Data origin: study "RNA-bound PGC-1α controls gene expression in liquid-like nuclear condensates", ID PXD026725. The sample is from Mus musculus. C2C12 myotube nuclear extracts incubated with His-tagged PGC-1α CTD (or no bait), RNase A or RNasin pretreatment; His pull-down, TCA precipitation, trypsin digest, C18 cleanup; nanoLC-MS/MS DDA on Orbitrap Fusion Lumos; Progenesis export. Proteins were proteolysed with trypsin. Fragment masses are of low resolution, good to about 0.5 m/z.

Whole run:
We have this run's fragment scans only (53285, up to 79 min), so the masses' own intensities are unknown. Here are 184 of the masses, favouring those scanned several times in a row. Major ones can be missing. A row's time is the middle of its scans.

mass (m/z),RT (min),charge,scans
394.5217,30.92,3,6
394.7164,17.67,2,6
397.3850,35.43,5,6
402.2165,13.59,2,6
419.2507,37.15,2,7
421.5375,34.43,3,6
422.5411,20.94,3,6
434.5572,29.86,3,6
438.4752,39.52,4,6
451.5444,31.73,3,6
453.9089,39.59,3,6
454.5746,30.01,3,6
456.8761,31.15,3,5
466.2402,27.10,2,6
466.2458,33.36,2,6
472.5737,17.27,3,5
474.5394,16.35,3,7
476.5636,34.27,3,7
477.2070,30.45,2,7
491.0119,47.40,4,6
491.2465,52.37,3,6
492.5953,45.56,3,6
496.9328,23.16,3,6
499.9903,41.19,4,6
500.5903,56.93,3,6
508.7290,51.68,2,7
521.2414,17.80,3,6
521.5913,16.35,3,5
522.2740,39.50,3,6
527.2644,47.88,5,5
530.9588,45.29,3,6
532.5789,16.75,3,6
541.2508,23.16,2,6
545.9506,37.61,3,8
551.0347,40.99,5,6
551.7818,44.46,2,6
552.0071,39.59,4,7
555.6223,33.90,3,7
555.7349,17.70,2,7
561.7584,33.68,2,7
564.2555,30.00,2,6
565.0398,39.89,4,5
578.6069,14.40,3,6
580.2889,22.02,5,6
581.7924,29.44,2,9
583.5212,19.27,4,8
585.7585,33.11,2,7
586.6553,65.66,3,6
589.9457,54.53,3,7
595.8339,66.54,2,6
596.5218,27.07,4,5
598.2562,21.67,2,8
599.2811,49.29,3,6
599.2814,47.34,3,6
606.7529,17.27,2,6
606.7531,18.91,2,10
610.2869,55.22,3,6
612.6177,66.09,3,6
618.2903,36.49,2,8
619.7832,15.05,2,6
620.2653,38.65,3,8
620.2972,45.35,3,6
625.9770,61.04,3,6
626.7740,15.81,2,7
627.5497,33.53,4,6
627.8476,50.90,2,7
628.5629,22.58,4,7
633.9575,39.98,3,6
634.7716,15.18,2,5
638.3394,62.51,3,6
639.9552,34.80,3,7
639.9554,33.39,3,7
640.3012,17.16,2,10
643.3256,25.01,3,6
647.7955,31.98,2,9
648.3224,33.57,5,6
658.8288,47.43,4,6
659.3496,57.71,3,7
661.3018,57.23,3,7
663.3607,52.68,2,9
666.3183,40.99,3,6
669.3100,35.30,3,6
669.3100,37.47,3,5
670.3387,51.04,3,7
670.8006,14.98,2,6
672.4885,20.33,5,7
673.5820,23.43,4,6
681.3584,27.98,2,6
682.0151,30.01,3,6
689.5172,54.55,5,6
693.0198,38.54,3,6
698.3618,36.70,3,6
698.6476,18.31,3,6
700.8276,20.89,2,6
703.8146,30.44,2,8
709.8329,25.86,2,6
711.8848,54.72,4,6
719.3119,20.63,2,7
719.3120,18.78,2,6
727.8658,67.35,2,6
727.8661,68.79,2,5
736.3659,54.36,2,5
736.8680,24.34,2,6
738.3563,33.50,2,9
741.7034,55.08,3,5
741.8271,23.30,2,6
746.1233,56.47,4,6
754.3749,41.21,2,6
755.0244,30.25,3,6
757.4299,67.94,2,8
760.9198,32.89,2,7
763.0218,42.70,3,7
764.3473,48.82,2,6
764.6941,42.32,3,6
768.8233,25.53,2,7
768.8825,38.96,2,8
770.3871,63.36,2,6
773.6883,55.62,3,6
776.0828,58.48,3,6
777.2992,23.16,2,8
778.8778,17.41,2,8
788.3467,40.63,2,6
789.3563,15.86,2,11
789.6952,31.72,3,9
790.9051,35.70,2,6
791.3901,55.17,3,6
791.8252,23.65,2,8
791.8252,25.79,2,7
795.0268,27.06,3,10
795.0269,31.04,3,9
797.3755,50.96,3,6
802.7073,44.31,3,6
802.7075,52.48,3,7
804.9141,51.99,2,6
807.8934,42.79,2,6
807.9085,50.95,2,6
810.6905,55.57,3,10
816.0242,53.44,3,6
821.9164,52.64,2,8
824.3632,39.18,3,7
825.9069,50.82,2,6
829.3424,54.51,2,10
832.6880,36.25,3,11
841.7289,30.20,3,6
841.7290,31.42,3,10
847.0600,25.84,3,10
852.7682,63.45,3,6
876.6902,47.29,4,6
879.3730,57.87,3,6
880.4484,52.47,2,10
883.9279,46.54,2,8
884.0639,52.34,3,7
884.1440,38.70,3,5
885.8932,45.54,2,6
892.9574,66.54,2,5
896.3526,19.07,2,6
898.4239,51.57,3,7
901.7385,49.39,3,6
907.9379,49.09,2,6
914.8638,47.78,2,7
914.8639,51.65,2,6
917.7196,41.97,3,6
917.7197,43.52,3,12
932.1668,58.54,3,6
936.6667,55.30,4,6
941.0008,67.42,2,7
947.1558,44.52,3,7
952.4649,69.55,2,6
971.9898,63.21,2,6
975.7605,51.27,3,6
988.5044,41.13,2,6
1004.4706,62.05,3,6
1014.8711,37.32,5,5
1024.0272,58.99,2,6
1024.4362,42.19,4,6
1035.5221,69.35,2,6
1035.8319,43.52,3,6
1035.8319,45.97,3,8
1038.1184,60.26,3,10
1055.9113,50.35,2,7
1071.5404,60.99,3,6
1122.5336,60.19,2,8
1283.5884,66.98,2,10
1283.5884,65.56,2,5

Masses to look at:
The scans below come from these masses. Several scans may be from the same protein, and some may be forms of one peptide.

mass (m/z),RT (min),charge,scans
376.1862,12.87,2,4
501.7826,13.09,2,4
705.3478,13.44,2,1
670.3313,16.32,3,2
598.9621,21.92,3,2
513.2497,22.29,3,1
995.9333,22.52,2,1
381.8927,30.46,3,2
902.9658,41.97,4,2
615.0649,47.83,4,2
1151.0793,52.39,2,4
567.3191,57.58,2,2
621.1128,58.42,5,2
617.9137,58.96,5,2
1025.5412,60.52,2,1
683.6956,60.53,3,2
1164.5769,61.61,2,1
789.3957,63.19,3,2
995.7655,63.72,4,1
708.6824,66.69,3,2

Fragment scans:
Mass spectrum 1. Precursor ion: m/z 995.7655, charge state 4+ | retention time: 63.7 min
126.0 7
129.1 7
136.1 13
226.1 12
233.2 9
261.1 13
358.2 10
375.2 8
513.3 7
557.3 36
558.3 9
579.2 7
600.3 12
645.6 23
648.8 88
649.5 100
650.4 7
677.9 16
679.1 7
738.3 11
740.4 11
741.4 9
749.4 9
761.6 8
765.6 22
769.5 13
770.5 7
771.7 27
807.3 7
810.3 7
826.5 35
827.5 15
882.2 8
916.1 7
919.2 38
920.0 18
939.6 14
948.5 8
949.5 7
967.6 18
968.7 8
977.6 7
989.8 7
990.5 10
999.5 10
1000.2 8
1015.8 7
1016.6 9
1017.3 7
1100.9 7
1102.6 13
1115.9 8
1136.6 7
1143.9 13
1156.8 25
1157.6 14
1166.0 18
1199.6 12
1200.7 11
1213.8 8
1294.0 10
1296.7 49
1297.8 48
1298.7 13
Hits:
  LSDPQLSGPGHMRPSFEPPPTTIAAVPPYIGPDTPALR [0.90]
Protein: Arginine-glutamic acid dipeptide repeats protein (Rere, Q80TZ9)
Peaks accounted for:
136.1 Imm-Y
513.3 a5
557.3 y5
558.3 y5 isotope
600.3 y11++
648.8 y12++
677.9 b19+++
769.5 y7
770.5 y7 isotope
826.5 y8
827.5 y8 isotope
919.2 b17++
939.6 y9
967.6 b18++
1102.6 y10
1156.8 b22-H2O++
1166.0 b22++
1199.6 y11
1200.7 y11 isotope
1296.7 y12
1297.8 y12 isotope

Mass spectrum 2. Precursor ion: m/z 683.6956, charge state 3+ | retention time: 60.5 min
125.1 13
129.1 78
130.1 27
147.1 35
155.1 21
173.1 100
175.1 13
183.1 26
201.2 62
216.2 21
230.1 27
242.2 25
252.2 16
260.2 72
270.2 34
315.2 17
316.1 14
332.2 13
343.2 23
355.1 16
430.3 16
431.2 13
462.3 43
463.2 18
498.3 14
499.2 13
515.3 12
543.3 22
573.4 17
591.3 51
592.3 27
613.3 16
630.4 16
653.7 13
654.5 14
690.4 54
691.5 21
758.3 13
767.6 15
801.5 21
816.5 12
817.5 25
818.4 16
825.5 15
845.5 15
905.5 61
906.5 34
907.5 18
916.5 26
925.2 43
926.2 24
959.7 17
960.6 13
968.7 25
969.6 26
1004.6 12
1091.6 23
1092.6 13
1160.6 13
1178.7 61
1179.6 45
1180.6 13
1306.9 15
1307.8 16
Hits:
  LSSLDNLKSSVSQVESDLK [0.99]
Protein: Cytoskeleton-associated protein 4 (Ckap4, Q8BMK4)
Peaks accounted for:
129.1 y1-H2O
147.1 y1
173.1 a2
183.1 b2-H2O
201.2 b2
260.2 y2
270.2 b3-H2O
462.3 y4
463.2 y4 isotope
498.3 b5-H2O
591.3 y5
613.3 b6-NH3
630.4 b6
690.4 y6
691.5 y6 isotope
767.6 y14++
818.4 y7
905.5 y8
906.5 y8 isotope
925.2 y17++
959.7 y18-H2O++
968.7 y18++
1004.6 y9
1091.6 y10
1092.6 y10 isotope
1160.6 y11-H2O
1178.7 y11
1179.6 y11 isotope
1306.9 y12

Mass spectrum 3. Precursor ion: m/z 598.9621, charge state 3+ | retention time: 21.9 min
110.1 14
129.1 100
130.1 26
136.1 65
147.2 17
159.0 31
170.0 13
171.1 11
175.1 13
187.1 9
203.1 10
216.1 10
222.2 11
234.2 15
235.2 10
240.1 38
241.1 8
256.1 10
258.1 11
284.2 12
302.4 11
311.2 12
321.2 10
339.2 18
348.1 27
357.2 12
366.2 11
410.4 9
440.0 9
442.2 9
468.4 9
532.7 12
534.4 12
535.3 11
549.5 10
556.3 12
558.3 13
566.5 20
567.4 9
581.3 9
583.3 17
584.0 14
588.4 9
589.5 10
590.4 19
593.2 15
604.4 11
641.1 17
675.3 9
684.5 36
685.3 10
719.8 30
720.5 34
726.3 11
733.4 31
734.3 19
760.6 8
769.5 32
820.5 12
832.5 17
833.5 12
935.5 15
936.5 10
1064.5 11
Hits:
  EKVASDTEDTDRITSK [0.99]
Protein: Arginine-glutamic acid dipeptide repeats protein (Rere, Q80TZ9)
Peaks accounted for:
129.1 y1-H2O
147.2 y1
234.2 y2
240.1 b2-H2O
258.1 b2
339.2 b3-H2O
357.2 b3
366.2 b7++
468.4 y8++
556.3 y15+++
583.3 y10++
593.2 parent-H2O+++
604.4 y5
641.1 y11++
684.5 y12++
719.8 y13++
769.5 y14++
820.5 y7
935.5 y8
936.5 y8 isotope
1064.5 y9

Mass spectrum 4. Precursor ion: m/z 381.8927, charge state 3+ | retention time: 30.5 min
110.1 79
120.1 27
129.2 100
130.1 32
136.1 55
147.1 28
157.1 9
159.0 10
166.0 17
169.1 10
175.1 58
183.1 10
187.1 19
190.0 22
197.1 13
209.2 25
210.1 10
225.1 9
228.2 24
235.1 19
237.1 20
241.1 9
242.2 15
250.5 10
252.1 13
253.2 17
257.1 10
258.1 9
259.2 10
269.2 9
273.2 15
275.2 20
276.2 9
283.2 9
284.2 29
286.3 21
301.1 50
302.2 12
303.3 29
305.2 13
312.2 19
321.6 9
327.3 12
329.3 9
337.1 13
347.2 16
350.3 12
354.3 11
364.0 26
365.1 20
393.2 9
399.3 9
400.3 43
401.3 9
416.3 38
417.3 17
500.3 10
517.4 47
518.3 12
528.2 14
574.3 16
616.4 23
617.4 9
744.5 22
Hits:
  YHVQVTIKR [0.99]
Protein: Translation initiation factor IF-3, mitochondrial (Mtif3, Q9CZD5)
Peaks accounted for:
110.1 Imm-H
136.1 Imm-Y
157.1 y1-H2O
175.1 y1
259.2 y4++
273.2 a2
301.1 b2
303.3 y2
399.3 y3-NH3
400.3 b3
401.3 b3 isotope
416.3 y3
517.4 y4
518.3 y4 isotope
528.2 b4
616.4 y5
617.4 y5 isotope
744.5 y6

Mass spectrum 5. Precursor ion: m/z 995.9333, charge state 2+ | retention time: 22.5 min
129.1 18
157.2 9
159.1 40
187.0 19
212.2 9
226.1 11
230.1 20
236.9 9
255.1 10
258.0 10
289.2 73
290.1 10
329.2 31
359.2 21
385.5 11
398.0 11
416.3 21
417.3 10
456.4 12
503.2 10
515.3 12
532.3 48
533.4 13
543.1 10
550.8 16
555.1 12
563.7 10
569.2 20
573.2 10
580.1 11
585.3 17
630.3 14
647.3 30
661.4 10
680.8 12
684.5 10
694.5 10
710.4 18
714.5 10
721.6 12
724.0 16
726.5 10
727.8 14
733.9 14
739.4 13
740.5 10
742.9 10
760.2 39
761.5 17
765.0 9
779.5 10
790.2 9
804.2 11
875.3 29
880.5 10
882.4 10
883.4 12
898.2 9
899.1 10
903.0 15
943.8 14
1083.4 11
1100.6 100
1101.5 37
Hits:
  SVNDEGSSDPKDIDQDNR [0.99]
Protein: Arginine-glutamic acid dipeptide repeats protein (Rere, Q80TZ9)
Peaks accounted for:
157.2 y1-H2O
159.1 a2
187.0 b2
289.2 y2
416.3 b4
515.3 y4-NH3
532.3 y4
533.4 y4 isotope
550.8 y9++
585.3 b6-NH3
630.3 y5-NH3
647.3 y5
724.0 y13++
760.2 y6
875.3 y7
903.0 y16++
1100.6 y9
1101.5 y9 isotope

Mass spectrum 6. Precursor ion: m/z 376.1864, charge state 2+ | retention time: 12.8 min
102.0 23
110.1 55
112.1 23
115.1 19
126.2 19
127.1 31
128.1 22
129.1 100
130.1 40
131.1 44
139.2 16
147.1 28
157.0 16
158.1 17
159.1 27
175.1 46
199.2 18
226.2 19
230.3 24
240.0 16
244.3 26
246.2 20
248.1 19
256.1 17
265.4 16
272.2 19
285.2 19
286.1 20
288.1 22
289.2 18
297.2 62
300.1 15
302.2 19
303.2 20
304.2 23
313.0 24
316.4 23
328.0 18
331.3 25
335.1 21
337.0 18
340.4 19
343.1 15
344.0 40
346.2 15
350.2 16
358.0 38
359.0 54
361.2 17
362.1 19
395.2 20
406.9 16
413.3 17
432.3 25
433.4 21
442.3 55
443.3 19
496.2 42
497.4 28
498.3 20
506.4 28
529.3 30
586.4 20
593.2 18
Hits:
  TGPTM[+15.9949]TK [0.98]
Protein: Translation initiation factor IF-3, mitochondrial (Mtif3, Q9CZD5)
Peaks accounted for:
129.1 y1-H2O
131.1 a2
147.1 y1
159.1 b2
248.1 y2
256.1 b3
297.2 y5++
395.2 y3
496.2 y4
593.2 y5

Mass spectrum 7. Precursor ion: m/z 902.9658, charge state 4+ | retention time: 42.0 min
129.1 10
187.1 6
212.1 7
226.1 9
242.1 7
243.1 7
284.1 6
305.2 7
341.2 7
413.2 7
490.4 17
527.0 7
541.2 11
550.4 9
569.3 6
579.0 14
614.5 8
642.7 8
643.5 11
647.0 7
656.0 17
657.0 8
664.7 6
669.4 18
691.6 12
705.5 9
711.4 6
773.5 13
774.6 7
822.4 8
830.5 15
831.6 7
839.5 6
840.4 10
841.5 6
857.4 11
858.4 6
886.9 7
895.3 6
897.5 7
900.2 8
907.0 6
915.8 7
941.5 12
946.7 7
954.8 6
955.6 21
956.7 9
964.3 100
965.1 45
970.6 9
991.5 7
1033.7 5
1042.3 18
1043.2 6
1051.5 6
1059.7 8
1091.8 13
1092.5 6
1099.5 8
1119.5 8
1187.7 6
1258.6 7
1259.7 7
Hits:
  IEGLQPFSMYMIQIAVKNYYSEPLEHLPLGK [0.30]
Peaks accounted for:
129.1 y1-H2O
187.1 y2-NH3
413.2 b4
541.2 b5
773.5 y13++
830.5 y14++
970.6 y17-H2O++

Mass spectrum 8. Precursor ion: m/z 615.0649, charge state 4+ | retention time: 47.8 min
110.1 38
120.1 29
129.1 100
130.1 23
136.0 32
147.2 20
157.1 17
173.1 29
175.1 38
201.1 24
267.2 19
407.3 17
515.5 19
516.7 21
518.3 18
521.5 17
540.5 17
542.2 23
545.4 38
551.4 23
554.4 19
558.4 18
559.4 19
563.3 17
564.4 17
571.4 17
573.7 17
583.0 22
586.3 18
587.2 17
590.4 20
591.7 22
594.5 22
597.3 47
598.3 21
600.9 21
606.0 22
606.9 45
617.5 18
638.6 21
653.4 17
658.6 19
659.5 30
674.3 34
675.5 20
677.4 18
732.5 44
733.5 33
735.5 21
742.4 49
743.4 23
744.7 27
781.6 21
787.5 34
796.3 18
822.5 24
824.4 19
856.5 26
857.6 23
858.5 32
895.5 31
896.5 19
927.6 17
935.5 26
Hits:
  VGAHGSEEGAVFKDSKALEELQR [0.99]
Protein: Cytoskeleton-associated protein 4 (Ckap4, Q8BMK4)
Peaks accounted for:
110.1 Imm-H
120.1 Imm-F
129.1 a2
157.1 b2
175.1 y1
545.4 y4
571.4 b12++
674.3 y5
732.5 y12++
787.5 y6
796.3 a9
824.4 b9
858.5 y7
895.5 b10
896.5 b10 isotope

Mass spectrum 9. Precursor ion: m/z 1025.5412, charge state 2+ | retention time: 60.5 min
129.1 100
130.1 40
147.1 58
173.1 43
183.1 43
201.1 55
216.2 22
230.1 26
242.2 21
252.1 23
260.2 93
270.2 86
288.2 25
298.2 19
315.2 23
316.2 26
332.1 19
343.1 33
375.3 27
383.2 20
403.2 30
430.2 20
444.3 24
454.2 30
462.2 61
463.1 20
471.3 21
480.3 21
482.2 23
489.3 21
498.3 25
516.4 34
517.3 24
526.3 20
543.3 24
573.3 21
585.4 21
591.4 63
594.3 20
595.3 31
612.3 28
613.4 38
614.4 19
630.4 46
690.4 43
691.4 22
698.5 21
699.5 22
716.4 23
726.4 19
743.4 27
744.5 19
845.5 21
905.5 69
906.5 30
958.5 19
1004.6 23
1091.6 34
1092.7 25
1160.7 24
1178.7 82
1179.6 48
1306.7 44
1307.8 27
Hits:
  LSSLDNLKSSVSQVESDLK isolated at M+1 [0.99]
Protein: Cytoskeleton-associated protein 4 (Ckap4, Q8BMK4)
Peaks accounted for:
129.1 y1-H2O
147.1 y1
173.1 a2
183.1 b2-H2O
201.1 b2
242.2 y2-H2O
260.2 y2 or a3
270.2 b3-H2O
288.2 b3
375.3 y3
383.2 b4-H2O
444.3 y4-H2O
462.2 y4
463.1 y4 isotope
498.3 b5-H2O
516.4 b5
591.4 y5
612.3 b6-H2O
613.4 b6-NH3
614.4 b6-NH3 isotope
630.4 b6
690.4 y6
691.4 y6 isotope
726.4 b7-NH3
743.4 b7
905.5 y8
906.5 y8 isotope
958.5 b9
1004.6 y9
1091.6 y10
1092.7 y10 isotope
1178.7 y11
1179.6 y11 isotope
1306.7 y12
1307.8 y12 isotope

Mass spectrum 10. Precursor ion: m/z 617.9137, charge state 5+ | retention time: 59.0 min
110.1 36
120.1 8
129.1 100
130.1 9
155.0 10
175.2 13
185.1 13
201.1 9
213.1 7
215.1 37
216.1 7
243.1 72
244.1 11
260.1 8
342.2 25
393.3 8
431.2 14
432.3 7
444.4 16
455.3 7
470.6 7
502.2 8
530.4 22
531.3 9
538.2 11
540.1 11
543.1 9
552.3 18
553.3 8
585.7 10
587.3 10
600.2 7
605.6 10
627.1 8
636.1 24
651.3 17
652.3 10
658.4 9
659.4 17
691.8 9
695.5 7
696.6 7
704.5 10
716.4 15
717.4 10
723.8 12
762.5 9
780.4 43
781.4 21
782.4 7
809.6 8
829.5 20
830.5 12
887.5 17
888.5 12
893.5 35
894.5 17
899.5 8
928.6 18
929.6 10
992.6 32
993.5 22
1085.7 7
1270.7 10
Hits:
  MKPGFEVKPPELDPLHPATNPMEHFAR [0.99]
Protein: Arginine-glutamic acid dipeptide repeats protein (Rere, Q80TZ9)
Peaks accounted for:
110.1 Imm-H
120.1 Imm-F
175.2 y1
243.1 b2-NH3
260.1 b2
393.3 y3
444.4 y7++
530.4 y4
531.3 y4 isotope
540.1 y14+++
587.3 y10++
636.1 y11++
659.4 y5
704.5 y12++
723.8 y19+++
809.6 y14++
887.5 y7
888.5 y7 isotope
899.5 b8-H2O or b16-H2O++
992.6 b18++
1270.7 y11

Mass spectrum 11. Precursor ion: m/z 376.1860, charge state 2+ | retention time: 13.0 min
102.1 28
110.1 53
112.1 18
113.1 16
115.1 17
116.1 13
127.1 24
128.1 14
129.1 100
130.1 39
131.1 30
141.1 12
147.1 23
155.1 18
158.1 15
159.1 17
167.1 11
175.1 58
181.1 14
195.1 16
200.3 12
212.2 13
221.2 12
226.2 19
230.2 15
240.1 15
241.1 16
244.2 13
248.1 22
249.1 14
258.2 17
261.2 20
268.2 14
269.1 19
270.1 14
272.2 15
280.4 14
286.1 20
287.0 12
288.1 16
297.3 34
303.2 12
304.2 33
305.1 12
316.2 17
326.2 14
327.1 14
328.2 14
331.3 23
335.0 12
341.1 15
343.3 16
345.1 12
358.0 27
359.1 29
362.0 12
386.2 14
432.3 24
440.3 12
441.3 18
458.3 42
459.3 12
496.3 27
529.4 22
The same precursor as scan 6 and at about the same time. Shared peaks include that scan's b2, y1, y2, y4 and y5++.
Hits:
  TGPTM[+15.9949]TK [0.90]
Protein: Translation initiation factor IF-3, mitochondrial (Mtif3, Q9CZD5)
Peaks accounted for:
129.1 y1-H2O
141.1 b2-H2O
147.1 y1
159.1 b2
248.1 y2
297.3 y5++
496.3 y4

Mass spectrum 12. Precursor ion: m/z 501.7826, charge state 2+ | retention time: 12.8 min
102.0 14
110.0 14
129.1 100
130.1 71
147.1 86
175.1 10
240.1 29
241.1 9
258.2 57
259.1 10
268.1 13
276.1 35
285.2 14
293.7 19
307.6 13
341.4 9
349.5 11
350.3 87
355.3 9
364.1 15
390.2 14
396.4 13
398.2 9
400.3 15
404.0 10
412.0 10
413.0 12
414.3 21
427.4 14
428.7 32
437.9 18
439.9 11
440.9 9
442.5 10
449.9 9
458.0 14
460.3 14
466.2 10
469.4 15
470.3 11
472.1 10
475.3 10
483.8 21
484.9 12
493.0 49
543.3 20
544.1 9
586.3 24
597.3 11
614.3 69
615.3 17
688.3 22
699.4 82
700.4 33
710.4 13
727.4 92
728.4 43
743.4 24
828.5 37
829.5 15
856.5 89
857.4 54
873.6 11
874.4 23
Hits:
  KREEAIEK [0.99]
Protein: Arginine-glutamic acid dipeptide repeats protein (Rere, Q80TZ9)
Peaks accounted for:
129.1 y1-H2O
147.1 y1
258.2 y2-H2O
268.1 b2-NH3
276.1 y2
285.2 b2
414.3 b3
428.7 b7++ or y7-H2O++
437.9 y7++
460.3 y4
493.0 parent-H2O++
543.3 b4
544.1 b4 isotope
597.3 b5-NH3
614.3 b5
615.3 b5 isotope
710.4 b6-NH3
727.4 b6
728.4 b6 isotope
856.5 b7
857.4 b7 isotope
874.4 y7

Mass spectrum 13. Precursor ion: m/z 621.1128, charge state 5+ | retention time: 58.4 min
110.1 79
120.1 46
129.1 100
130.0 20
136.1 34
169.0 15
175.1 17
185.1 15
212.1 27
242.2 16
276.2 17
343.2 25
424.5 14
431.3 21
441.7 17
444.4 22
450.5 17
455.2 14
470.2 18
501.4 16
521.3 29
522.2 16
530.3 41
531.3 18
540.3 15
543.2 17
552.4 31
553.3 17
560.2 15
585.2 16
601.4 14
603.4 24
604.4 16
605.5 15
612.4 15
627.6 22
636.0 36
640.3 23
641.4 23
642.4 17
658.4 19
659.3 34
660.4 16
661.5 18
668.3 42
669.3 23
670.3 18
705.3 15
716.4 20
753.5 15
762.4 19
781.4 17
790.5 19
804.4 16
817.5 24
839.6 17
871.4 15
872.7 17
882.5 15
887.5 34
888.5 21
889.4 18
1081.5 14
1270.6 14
Against scan 10, the neutral mass is about 16.00 Da heavier. Shared peaks include that scan's y1, y4, y5, y7, y7++, y11, y11++ and y14+++. Moved by the same mass: that scan's b2 to 276.2.
Hits:
  M[+15.9949]KPGFEVKPPELDPLHPATNPMEHFAR [0.90]
Protein: Arginine-glutamic acid dipeptide repeats protein (Rere, Q80TZ9)
Peaks accounted for:
110.1 Imm-H
120.1 Imm-F
175.1 y1
276.2 b2
444.4 y7++
501.4 y8++
530.3 y4
531.3 y4 isotope
540.3 y14+++
636.0 y11++
659.3 y5
660.4 y5 isotope
790.5 y6
887.5 y7
888.5 y7 isotope
1270.6 y11

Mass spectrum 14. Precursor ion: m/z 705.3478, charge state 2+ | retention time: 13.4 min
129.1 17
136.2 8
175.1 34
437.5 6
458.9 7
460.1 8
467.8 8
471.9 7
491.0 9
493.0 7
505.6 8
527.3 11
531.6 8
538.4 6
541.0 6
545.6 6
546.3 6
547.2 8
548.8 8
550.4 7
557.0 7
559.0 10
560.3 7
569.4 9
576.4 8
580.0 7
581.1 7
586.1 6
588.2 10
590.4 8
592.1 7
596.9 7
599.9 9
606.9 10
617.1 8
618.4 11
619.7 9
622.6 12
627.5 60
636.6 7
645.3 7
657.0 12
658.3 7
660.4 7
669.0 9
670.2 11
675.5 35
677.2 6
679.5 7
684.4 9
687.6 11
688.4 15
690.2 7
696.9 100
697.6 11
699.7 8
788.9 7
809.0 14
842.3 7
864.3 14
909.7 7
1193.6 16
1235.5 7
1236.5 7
Hits:
  AYRESQESQRR [0.99]
Protein: Translation initiation factor IF-3, mitochondrial (Mtif3, Q9CZD5)
Peaks accounted for:
136.2 Imm-Y
175.1 y1
546.3 y4
588.2 y9++
590.4 b5-NH3
618.4 b10++
658.3 y5-NH3
670.2 y10++
675.5 y5
864.3 b7
1235.5 b10

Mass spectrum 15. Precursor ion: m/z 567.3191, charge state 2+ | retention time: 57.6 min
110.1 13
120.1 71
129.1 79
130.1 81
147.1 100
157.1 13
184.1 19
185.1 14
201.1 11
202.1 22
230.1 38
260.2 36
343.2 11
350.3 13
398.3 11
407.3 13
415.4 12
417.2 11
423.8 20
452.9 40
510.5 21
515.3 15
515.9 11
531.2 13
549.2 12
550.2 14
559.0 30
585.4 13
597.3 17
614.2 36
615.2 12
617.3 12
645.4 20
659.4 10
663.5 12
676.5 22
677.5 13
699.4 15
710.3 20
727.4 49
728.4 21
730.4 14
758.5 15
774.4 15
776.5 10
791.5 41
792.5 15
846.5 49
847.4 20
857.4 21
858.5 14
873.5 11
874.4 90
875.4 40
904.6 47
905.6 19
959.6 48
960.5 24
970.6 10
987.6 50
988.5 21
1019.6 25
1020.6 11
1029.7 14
Hits:
  NDLDRLFLK [0.99]
Protein: Cytoskeleton-associated protein 4 (Ckap4, Q8BMK4)
Peaks accounted for:
120.1 Imm-F
129.1 y1-H2O
130.1 y1-NH3
147.1 y1
202.1 a2
230.1 b2
260.2 y2
343.2 b3
407.3 y3
452.9 y7++
510.5 y8++
597.3 b5-NH3
614.2 b5
615.2 b5 isotope
676.5 y5
677.5 y5 isotope
699.4 a6
710.3 b6-NH3
727.4 b6
728.4 b6 isotope
791.5 y6
792.5 y6 isotope
857.4 b7-NH3
858.5 b7-NH3 isotope
874.4 b7
875.4 b7 isotope
904.6 y7
905.6 y7 isotope
970.6 b8-NH3
987.6 b8
988.5 b8 isotope
1019.6 y8
1020.6 y8 isotope

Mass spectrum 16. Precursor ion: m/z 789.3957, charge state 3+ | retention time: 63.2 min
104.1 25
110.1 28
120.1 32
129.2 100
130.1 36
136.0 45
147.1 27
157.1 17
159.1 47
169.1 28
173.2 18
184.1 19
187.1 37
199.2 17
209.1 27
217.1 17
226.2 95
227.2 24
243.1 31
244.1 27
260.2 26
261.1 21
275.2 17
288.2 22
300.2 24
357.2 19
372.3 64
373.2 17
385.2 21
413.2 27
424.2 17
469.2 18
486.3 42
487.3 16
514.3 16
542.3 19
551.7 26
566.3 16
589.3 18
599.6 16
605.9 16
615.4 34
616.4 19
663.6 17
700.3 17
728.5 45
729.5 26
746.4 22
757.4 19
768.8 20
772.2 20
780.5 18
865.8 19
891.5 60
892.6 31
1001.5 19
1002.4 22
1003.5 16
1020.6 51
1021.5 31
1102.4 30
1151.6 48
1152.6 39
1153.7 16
Hits:
  NKGITWGEDTLMEYLENPKK [0.99]
Protein: Cytochrome c, somatic (Cycs, P62897)
Peaks accounted for:
104.1 Imm-M
129.2 y1-H2O
136.0 Imm-Y
147.1 y1
159.1 Imm-W
226.2 b2-NH3
243.1 b2
275.2 y2
300.2 b3
372.3 y3
373.2 y3 isotope
413.2 b4
469.2 y4-NH3
486.3 y4
487.3 y4 isotope
514.3 b5
551.7 b10++
615.4 y5
700.3 b6
728.5 y6
729.5 y6 isotope
757.4 b7
891.5 y7
892.6 y7 isotope
1001.5 b9
1020.6 y8
1021.5 y8 isotope
1102.4 b10
1151.6 y9
1152.6 y9 isotope

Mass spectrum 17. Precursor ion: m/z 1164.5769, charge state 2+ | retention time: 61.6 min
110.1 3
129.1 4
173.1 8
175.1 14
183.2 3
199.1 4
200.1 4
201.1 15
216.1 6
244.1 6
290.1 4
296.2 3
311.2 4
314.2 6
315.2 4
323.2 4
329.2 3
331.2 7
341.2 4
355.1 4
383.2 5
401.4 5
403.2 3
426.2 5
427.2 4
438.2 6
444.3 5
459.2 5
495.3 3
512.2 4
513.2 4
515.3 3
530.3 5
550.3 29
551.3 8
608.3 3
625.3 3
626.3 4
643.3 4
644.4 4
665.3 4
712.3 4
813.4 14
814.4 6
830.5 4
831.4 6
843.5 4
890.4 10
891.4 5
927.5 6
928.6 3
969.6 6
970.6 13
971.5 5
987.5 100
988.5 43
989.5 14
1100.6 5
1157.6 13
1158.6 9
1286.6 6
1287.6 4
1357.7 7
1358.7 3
Hits:
  SLLSQDQAQAEGLPPQDFLDR [0.99]
Protein: Cytoskeleton-associated protein 4 (Ckap4, Q8BMK4)
Peaks accounted for:
173.1 a2
175.1 y1
183.2 b2-H2O
201.1 b2
290.1 y2
296.2 b3-H2O
314.2 b3
383.2 b4-H2O
401.4 b4
403.2 y3
512.2 b5-NH3
550.3 y4
551.3 y4 isotope
626.3 b6-H2O
644.4 b6
665.3 y5
843.5 b8
890.4 y7
891.4 y7 isotope
969.6 y8-H2O
970.6 y8-NH3
971.5 b9
987.5 y8
988.5 y8 isotope
1100.6 y9
1157.6 y10
1158.6 y10 isotope
1286.6 y11
1287.6 y11 isotope
1357.7 y12
1358.7 y12 isotope

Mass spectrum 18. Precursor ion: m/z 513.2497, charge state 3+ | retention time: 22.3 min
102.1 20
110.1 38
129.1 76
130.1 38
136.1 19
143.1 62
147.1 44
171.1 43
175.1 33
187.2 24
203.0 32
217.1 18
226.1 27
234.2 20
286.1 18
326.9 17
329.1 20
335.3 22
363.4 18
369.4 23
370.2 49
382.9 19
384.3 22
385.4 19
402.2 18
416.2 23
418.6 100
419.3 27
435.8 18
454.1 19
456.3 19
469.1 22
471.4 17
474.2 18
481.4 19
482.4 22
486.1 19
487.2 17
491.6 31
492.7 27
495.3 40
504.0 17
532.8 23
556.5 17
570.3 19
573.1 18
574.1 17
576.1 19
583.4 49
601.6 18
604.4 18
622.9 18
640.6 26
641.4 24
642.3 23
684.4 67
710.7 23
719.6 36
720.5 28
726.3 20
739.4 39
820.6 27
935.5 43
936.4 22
Against scan 3, the neutral mass is about 257.14 Da lighter. Recurring here: scan 3's y1, y2, y5, y7, y8, y10++ and y12++.
Hits:
  VASDTEDTDRITSK [0.99]
Protein: Arginine-glutamic acid dipeptide repeats protein (Rere, Q80TZ9)
Peaks accounted for:
129.1 y1-H2O
143.1 a2
147.1 y1
171.1 b2
217.1 y2-NH3
234.2 y2
335.3 y3
474.2 b5
532.8 y9++
583.4 y10++
604.4 y5
684.4 y12++
719.6 y13++ or y6
820.6 y7
935.5 y8
936.4 y8 isotope

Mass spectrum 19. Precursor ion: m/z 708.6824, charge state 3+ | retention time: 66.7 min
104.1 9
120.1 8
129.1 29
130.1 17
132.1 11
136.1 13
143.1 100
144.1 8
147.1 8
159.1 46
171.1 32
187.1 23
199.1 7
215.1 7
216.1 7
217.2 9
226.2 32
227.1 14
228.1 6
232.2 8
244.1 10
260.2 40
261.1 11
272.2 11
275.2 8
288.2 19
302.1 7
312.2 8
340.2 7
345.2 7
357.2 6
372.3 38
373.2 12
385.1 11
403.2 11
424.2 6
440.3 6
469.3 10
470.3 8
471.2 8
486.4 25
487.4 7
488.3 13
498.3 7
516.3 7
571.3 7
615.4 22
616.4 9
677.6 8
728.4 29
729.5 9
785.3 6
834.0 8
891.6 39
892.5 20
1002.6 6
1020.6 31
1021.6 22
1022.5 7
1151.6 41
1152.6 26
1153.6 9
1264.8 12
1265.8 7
Compared with scan 16, the neutral mass is about 242.14 Da lighter. Shared peaks include that scan's y2, y3, y4, y5, y6, y7, y8 and y9. Moved by the same mass: scan 16's b4 to 171.1 (b2 here), b5 to 272.2 (b3 here).
Hits:
  GITWGEDTLMEYLENPKK [0.99]
Protein: Cytochrome c, somatic (Cycs, P62897)
Peaks accounted for:
104.1 Imm-M
129.1 y1-H2O
136.1 Imm-Y
143.1 a2
147.1 y1
159.1 Imm-W
171.1 b2
272.2 b3
275.2 y2
372.3 y3
373.2 y3 isotope
440.3 b4-H2O
469.3 y4-NH3
486.4 y4
615.4 y5
728.4 y6
729.5 y6 isotope
834.0 y14++
891.6 y7
892.5 y7 isotope
1002.6 y8-H2O
1020.6 y8
1021.6 y8 isotope
1151.6 y9
1152.6 y9 isotope
1264.8 y10
1265.8 y10 isotope

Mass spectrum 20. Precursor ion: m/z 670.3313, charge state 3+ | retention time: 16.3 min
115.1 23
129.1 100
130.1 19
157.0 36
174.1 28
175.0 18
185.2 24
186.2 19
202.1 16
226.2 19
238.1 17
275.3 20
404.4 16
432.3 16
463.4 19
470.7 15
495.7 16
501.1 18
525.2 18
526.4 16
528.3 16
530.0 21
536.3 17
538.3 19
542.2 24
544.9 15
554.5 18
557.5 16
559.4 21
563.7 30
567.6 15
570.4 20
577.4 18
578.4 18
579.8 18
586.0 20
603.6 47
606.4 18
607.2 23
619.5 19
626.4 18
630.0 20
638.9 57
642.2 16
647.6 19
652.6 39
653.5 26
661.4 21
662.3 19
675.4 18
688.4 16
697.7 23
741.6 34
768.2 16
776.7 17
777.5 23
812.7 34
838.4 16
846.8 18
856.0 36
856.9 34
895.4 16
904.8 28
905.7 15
Hits:
  NSPSAASTSSNDSKAETVKK [0.99]
Protein: Arginine-glutamic acid dipeptide repeats protein (Rere, Q80TZ9)
Peaks accounted for:
129.1 y1-H2O
174.1 a2
202.1 b2
275.3 y2
528.3 b6
647.6 y12++
675.4 y6
741.6 y14++
812.7 y16++
856.0 y17++
904.8 y18++

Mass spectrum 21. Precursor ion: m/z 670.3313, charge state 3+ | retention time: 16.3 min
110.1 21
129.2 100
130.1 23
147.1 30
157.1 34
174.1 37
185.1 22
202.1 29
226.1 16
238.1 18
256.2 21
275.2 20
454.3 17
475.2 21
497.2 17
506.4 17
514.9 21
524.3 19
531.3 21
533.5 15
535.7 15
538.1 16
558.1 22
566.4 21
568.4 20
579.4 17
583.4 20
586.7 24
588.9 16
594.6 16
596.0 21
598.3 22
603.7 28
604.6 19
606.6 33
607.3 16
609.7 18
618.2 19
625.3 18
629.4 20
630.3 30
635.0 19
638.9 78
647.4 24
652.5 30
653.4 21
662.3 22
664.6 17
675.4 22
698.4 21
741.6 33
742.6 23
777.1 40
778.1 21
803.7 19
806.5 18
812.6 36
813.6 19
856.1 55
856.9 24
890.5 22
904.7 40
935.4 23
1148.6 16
Same precursor as scan 20 and at about the same time. Shared peaks include scan 20's b2, y2, y6, y12++, y14++, y16++, y17++ and y18++.
Hits:
  NSPSAASTSSNDSKAETVKK [0.99]
Protein: Arginine-glutamic acid dipeptide repeats protein (Rere, Q80TZ9)
Peaks accounted for:
129.2 y1-H2O
147.1 y1
174.1 a2
202.1 b2
238.1 y4++
275.2 y2
475.2 y4
598.3 b7-NH3
603.7 b13++ or y11++
647.4 y12++
664.6 parent-H2O+++
675.4 y6
741.6 y14++
777.1 y15++
812.6 y16++
856.1 y17++
890.5 y8
904.7 y18++

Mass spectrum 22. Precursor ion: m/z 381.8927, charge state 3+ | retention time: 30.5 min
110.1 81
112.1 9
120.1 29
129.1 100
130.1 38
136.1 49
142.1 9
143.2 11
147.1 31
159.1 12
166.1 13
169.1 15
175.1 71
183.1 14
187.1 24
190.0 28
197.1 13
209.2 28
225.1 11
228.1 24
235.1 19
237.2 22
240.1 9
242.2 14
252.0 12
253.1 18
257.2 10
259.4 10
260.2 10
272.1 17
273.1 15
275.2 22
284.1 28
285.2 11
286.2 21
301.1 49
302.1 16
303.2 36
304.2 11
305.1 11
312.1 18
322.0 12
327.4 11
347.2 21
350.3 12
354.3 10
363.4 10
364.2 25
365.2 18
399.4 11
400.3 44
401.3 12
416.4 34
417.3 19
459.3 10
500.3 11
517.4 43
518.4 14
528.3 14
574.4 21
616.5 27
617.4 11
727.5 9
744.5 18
Same precursor as scan 4 and at about the same time. Shared peaks include that scan's b4, y1, y2, y3, y4, y4++, y5 and y6.
Hits:
  YHVQVTIKR [0.99]
Protein: Translation initiation factor IF-3, mitochondrial (Mtif3, Q9CZD5)
Peaks accounted for:
110.1 Imm-H
136.1 Imm-Y
175.1 y1
259.4 y4++
286.2 y2-NH3
301.1 b2
303.2 y2
400.3 b3
401.3 b3 isotope
416.4 y3
517.4 y4
518.4 y4 isotope
528.3 b4
616.5 y5
617.4 y5 isotope
744.5 y6

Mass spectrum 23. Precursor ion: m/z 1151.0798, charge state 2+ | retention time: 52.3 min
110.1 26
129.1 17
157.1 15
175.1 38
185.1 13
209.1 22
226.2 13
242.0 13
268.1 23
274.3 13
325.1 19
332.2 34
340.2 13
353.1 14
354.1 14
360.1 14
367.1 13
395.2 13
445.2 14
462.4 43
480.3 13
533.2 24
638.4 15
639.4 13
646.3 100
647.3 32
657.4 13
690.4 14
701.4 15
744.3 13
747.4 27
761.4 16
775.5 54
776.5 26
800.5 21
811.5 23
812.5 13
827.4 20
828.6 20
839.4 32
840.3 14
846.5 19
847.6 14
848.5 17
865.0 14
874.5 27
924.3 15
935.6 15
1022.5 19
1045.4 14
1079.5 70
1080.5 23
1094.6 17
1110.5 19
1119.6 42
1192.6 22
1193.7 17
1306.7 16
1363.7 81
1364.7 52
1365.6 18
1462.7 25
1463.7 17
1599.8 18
Hits:
  LAM[+15.9949]LQEHVGNLGSSSDLASTVR [0.99]
Protein: Cytoskeleton-associated protein 4 (Ckap4, Q8BMK4)
Peaks accounted for:
110.1 Imm-H
157.1 a2 or y1-H2O
175.1 y1
185.1 b2
274.3 y2
332.2 b3
445.2 b4
462.4 y4
533.2 y5
646.3 y6
647.3 y6 isotope
761.4 y7
800.5 y16++
811.5 a7
828.6 b16++
839.4 b7
840.3 b7 isotope
848.5 y8
865.0 y17++
935.6 y9
1022.5 y10
1079.5 y11
1080.5 y11 isotope
1094.6 y21++
1192.6 y12
1193.7 y12 isotope
1306.7 y13
1363.7 y14
1364.7 y14 isotope
1462.7 y15
1463.7 y15 isotope
1599.8 y16

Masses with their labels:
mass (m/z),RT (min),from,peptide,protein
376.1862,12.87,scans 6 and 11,TGPTM[+15.9949]TK,Mtif3
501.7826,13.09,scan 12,KREEAIEK,Rere
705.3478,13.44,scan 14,AYRESQESQRR,Mtif3
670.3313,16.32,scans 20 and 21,NSPSAASTSSNDSKAETVKK,Rere
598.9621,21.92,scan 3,EKVASDTEDTDRITSK,Rere
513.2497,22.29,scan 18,VASDTEDTDRITSK,Rere
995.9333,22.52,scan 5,SVNDEGSSDPKDIDQDNR,Rere
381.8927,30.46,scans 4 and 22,YHVQVTIKR,Mtif3
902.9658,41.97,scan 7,IEGLQPFSMYMIQIAVKNYYSEPLEHLPLGK (only a guess),-
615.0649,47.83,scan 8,VGAHGSEEGAVFKDSKALEELQR,Ckap4
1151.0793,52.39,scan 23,LAM[+15.9949]LQEHVGNLGSSSDLASTVR,Ckap4
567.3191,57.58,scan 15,NDLDRLFLK,Ckap4
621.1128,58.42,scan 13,M[+15.9949]KPGFEVKPPELDPLHPATNPMEHFAR,Rere
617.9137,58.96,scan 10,MKPGFEVKPPELDPLHPATNPMEHFAR,Rere
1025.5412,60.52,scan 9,LSSLDNLKSSVSQVESDLK isolated at M+1,Ckap4
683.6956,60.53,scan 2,LSSLDNLKSSVSQVESDLK,Ckap4
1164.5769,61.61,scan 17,SLLSQDQAQAEGLPPQDFLDR,Ckap4
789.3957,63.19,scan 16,NKGITWGEDTLMEYLENPKK,Cycs
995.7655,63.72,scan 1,LSDPQLSGPGHMRPSFEPPPTTIAAVPPYIGPDTPALR,Rere
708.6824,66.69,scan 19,GITWGEDTLMEYLENPKK,Cycs

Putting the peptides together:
- Scans 1, 3, 5, 10, 12, 13, 18, 20 and 21: 7 peptides of Arginine-glutamic acid dipeptide repeats protein (Rere, Q80TZ9). These scans cover residues 612-631, 652-667, 692-709, 1154-1161, 1209-1246 and 1315-1341 of its 1558 residues.
- Scans 2, 8, 9, 15, 17 and 23: 5 peptides of Cytoskeleton-associated protein 4 (Ckap4, Q8BMK4). These scans cover residues 362-384, 428-449, 485-524 and 559-567 of its 575 residues.
- Scans 4, 6, 11, 14 and 22: 3 peptides of Translation initiation factor IF-3, mitochondrial (Mtif3, Q9CZD5). These scans cover residues 150-156, 184-192 and 247-257 of its 276 residues.
- Scans 16 and 19: 2 peptides of Cytochrome c, somatic (Cycs, P62897). These scans cover residues 55-74 of its 105 residues.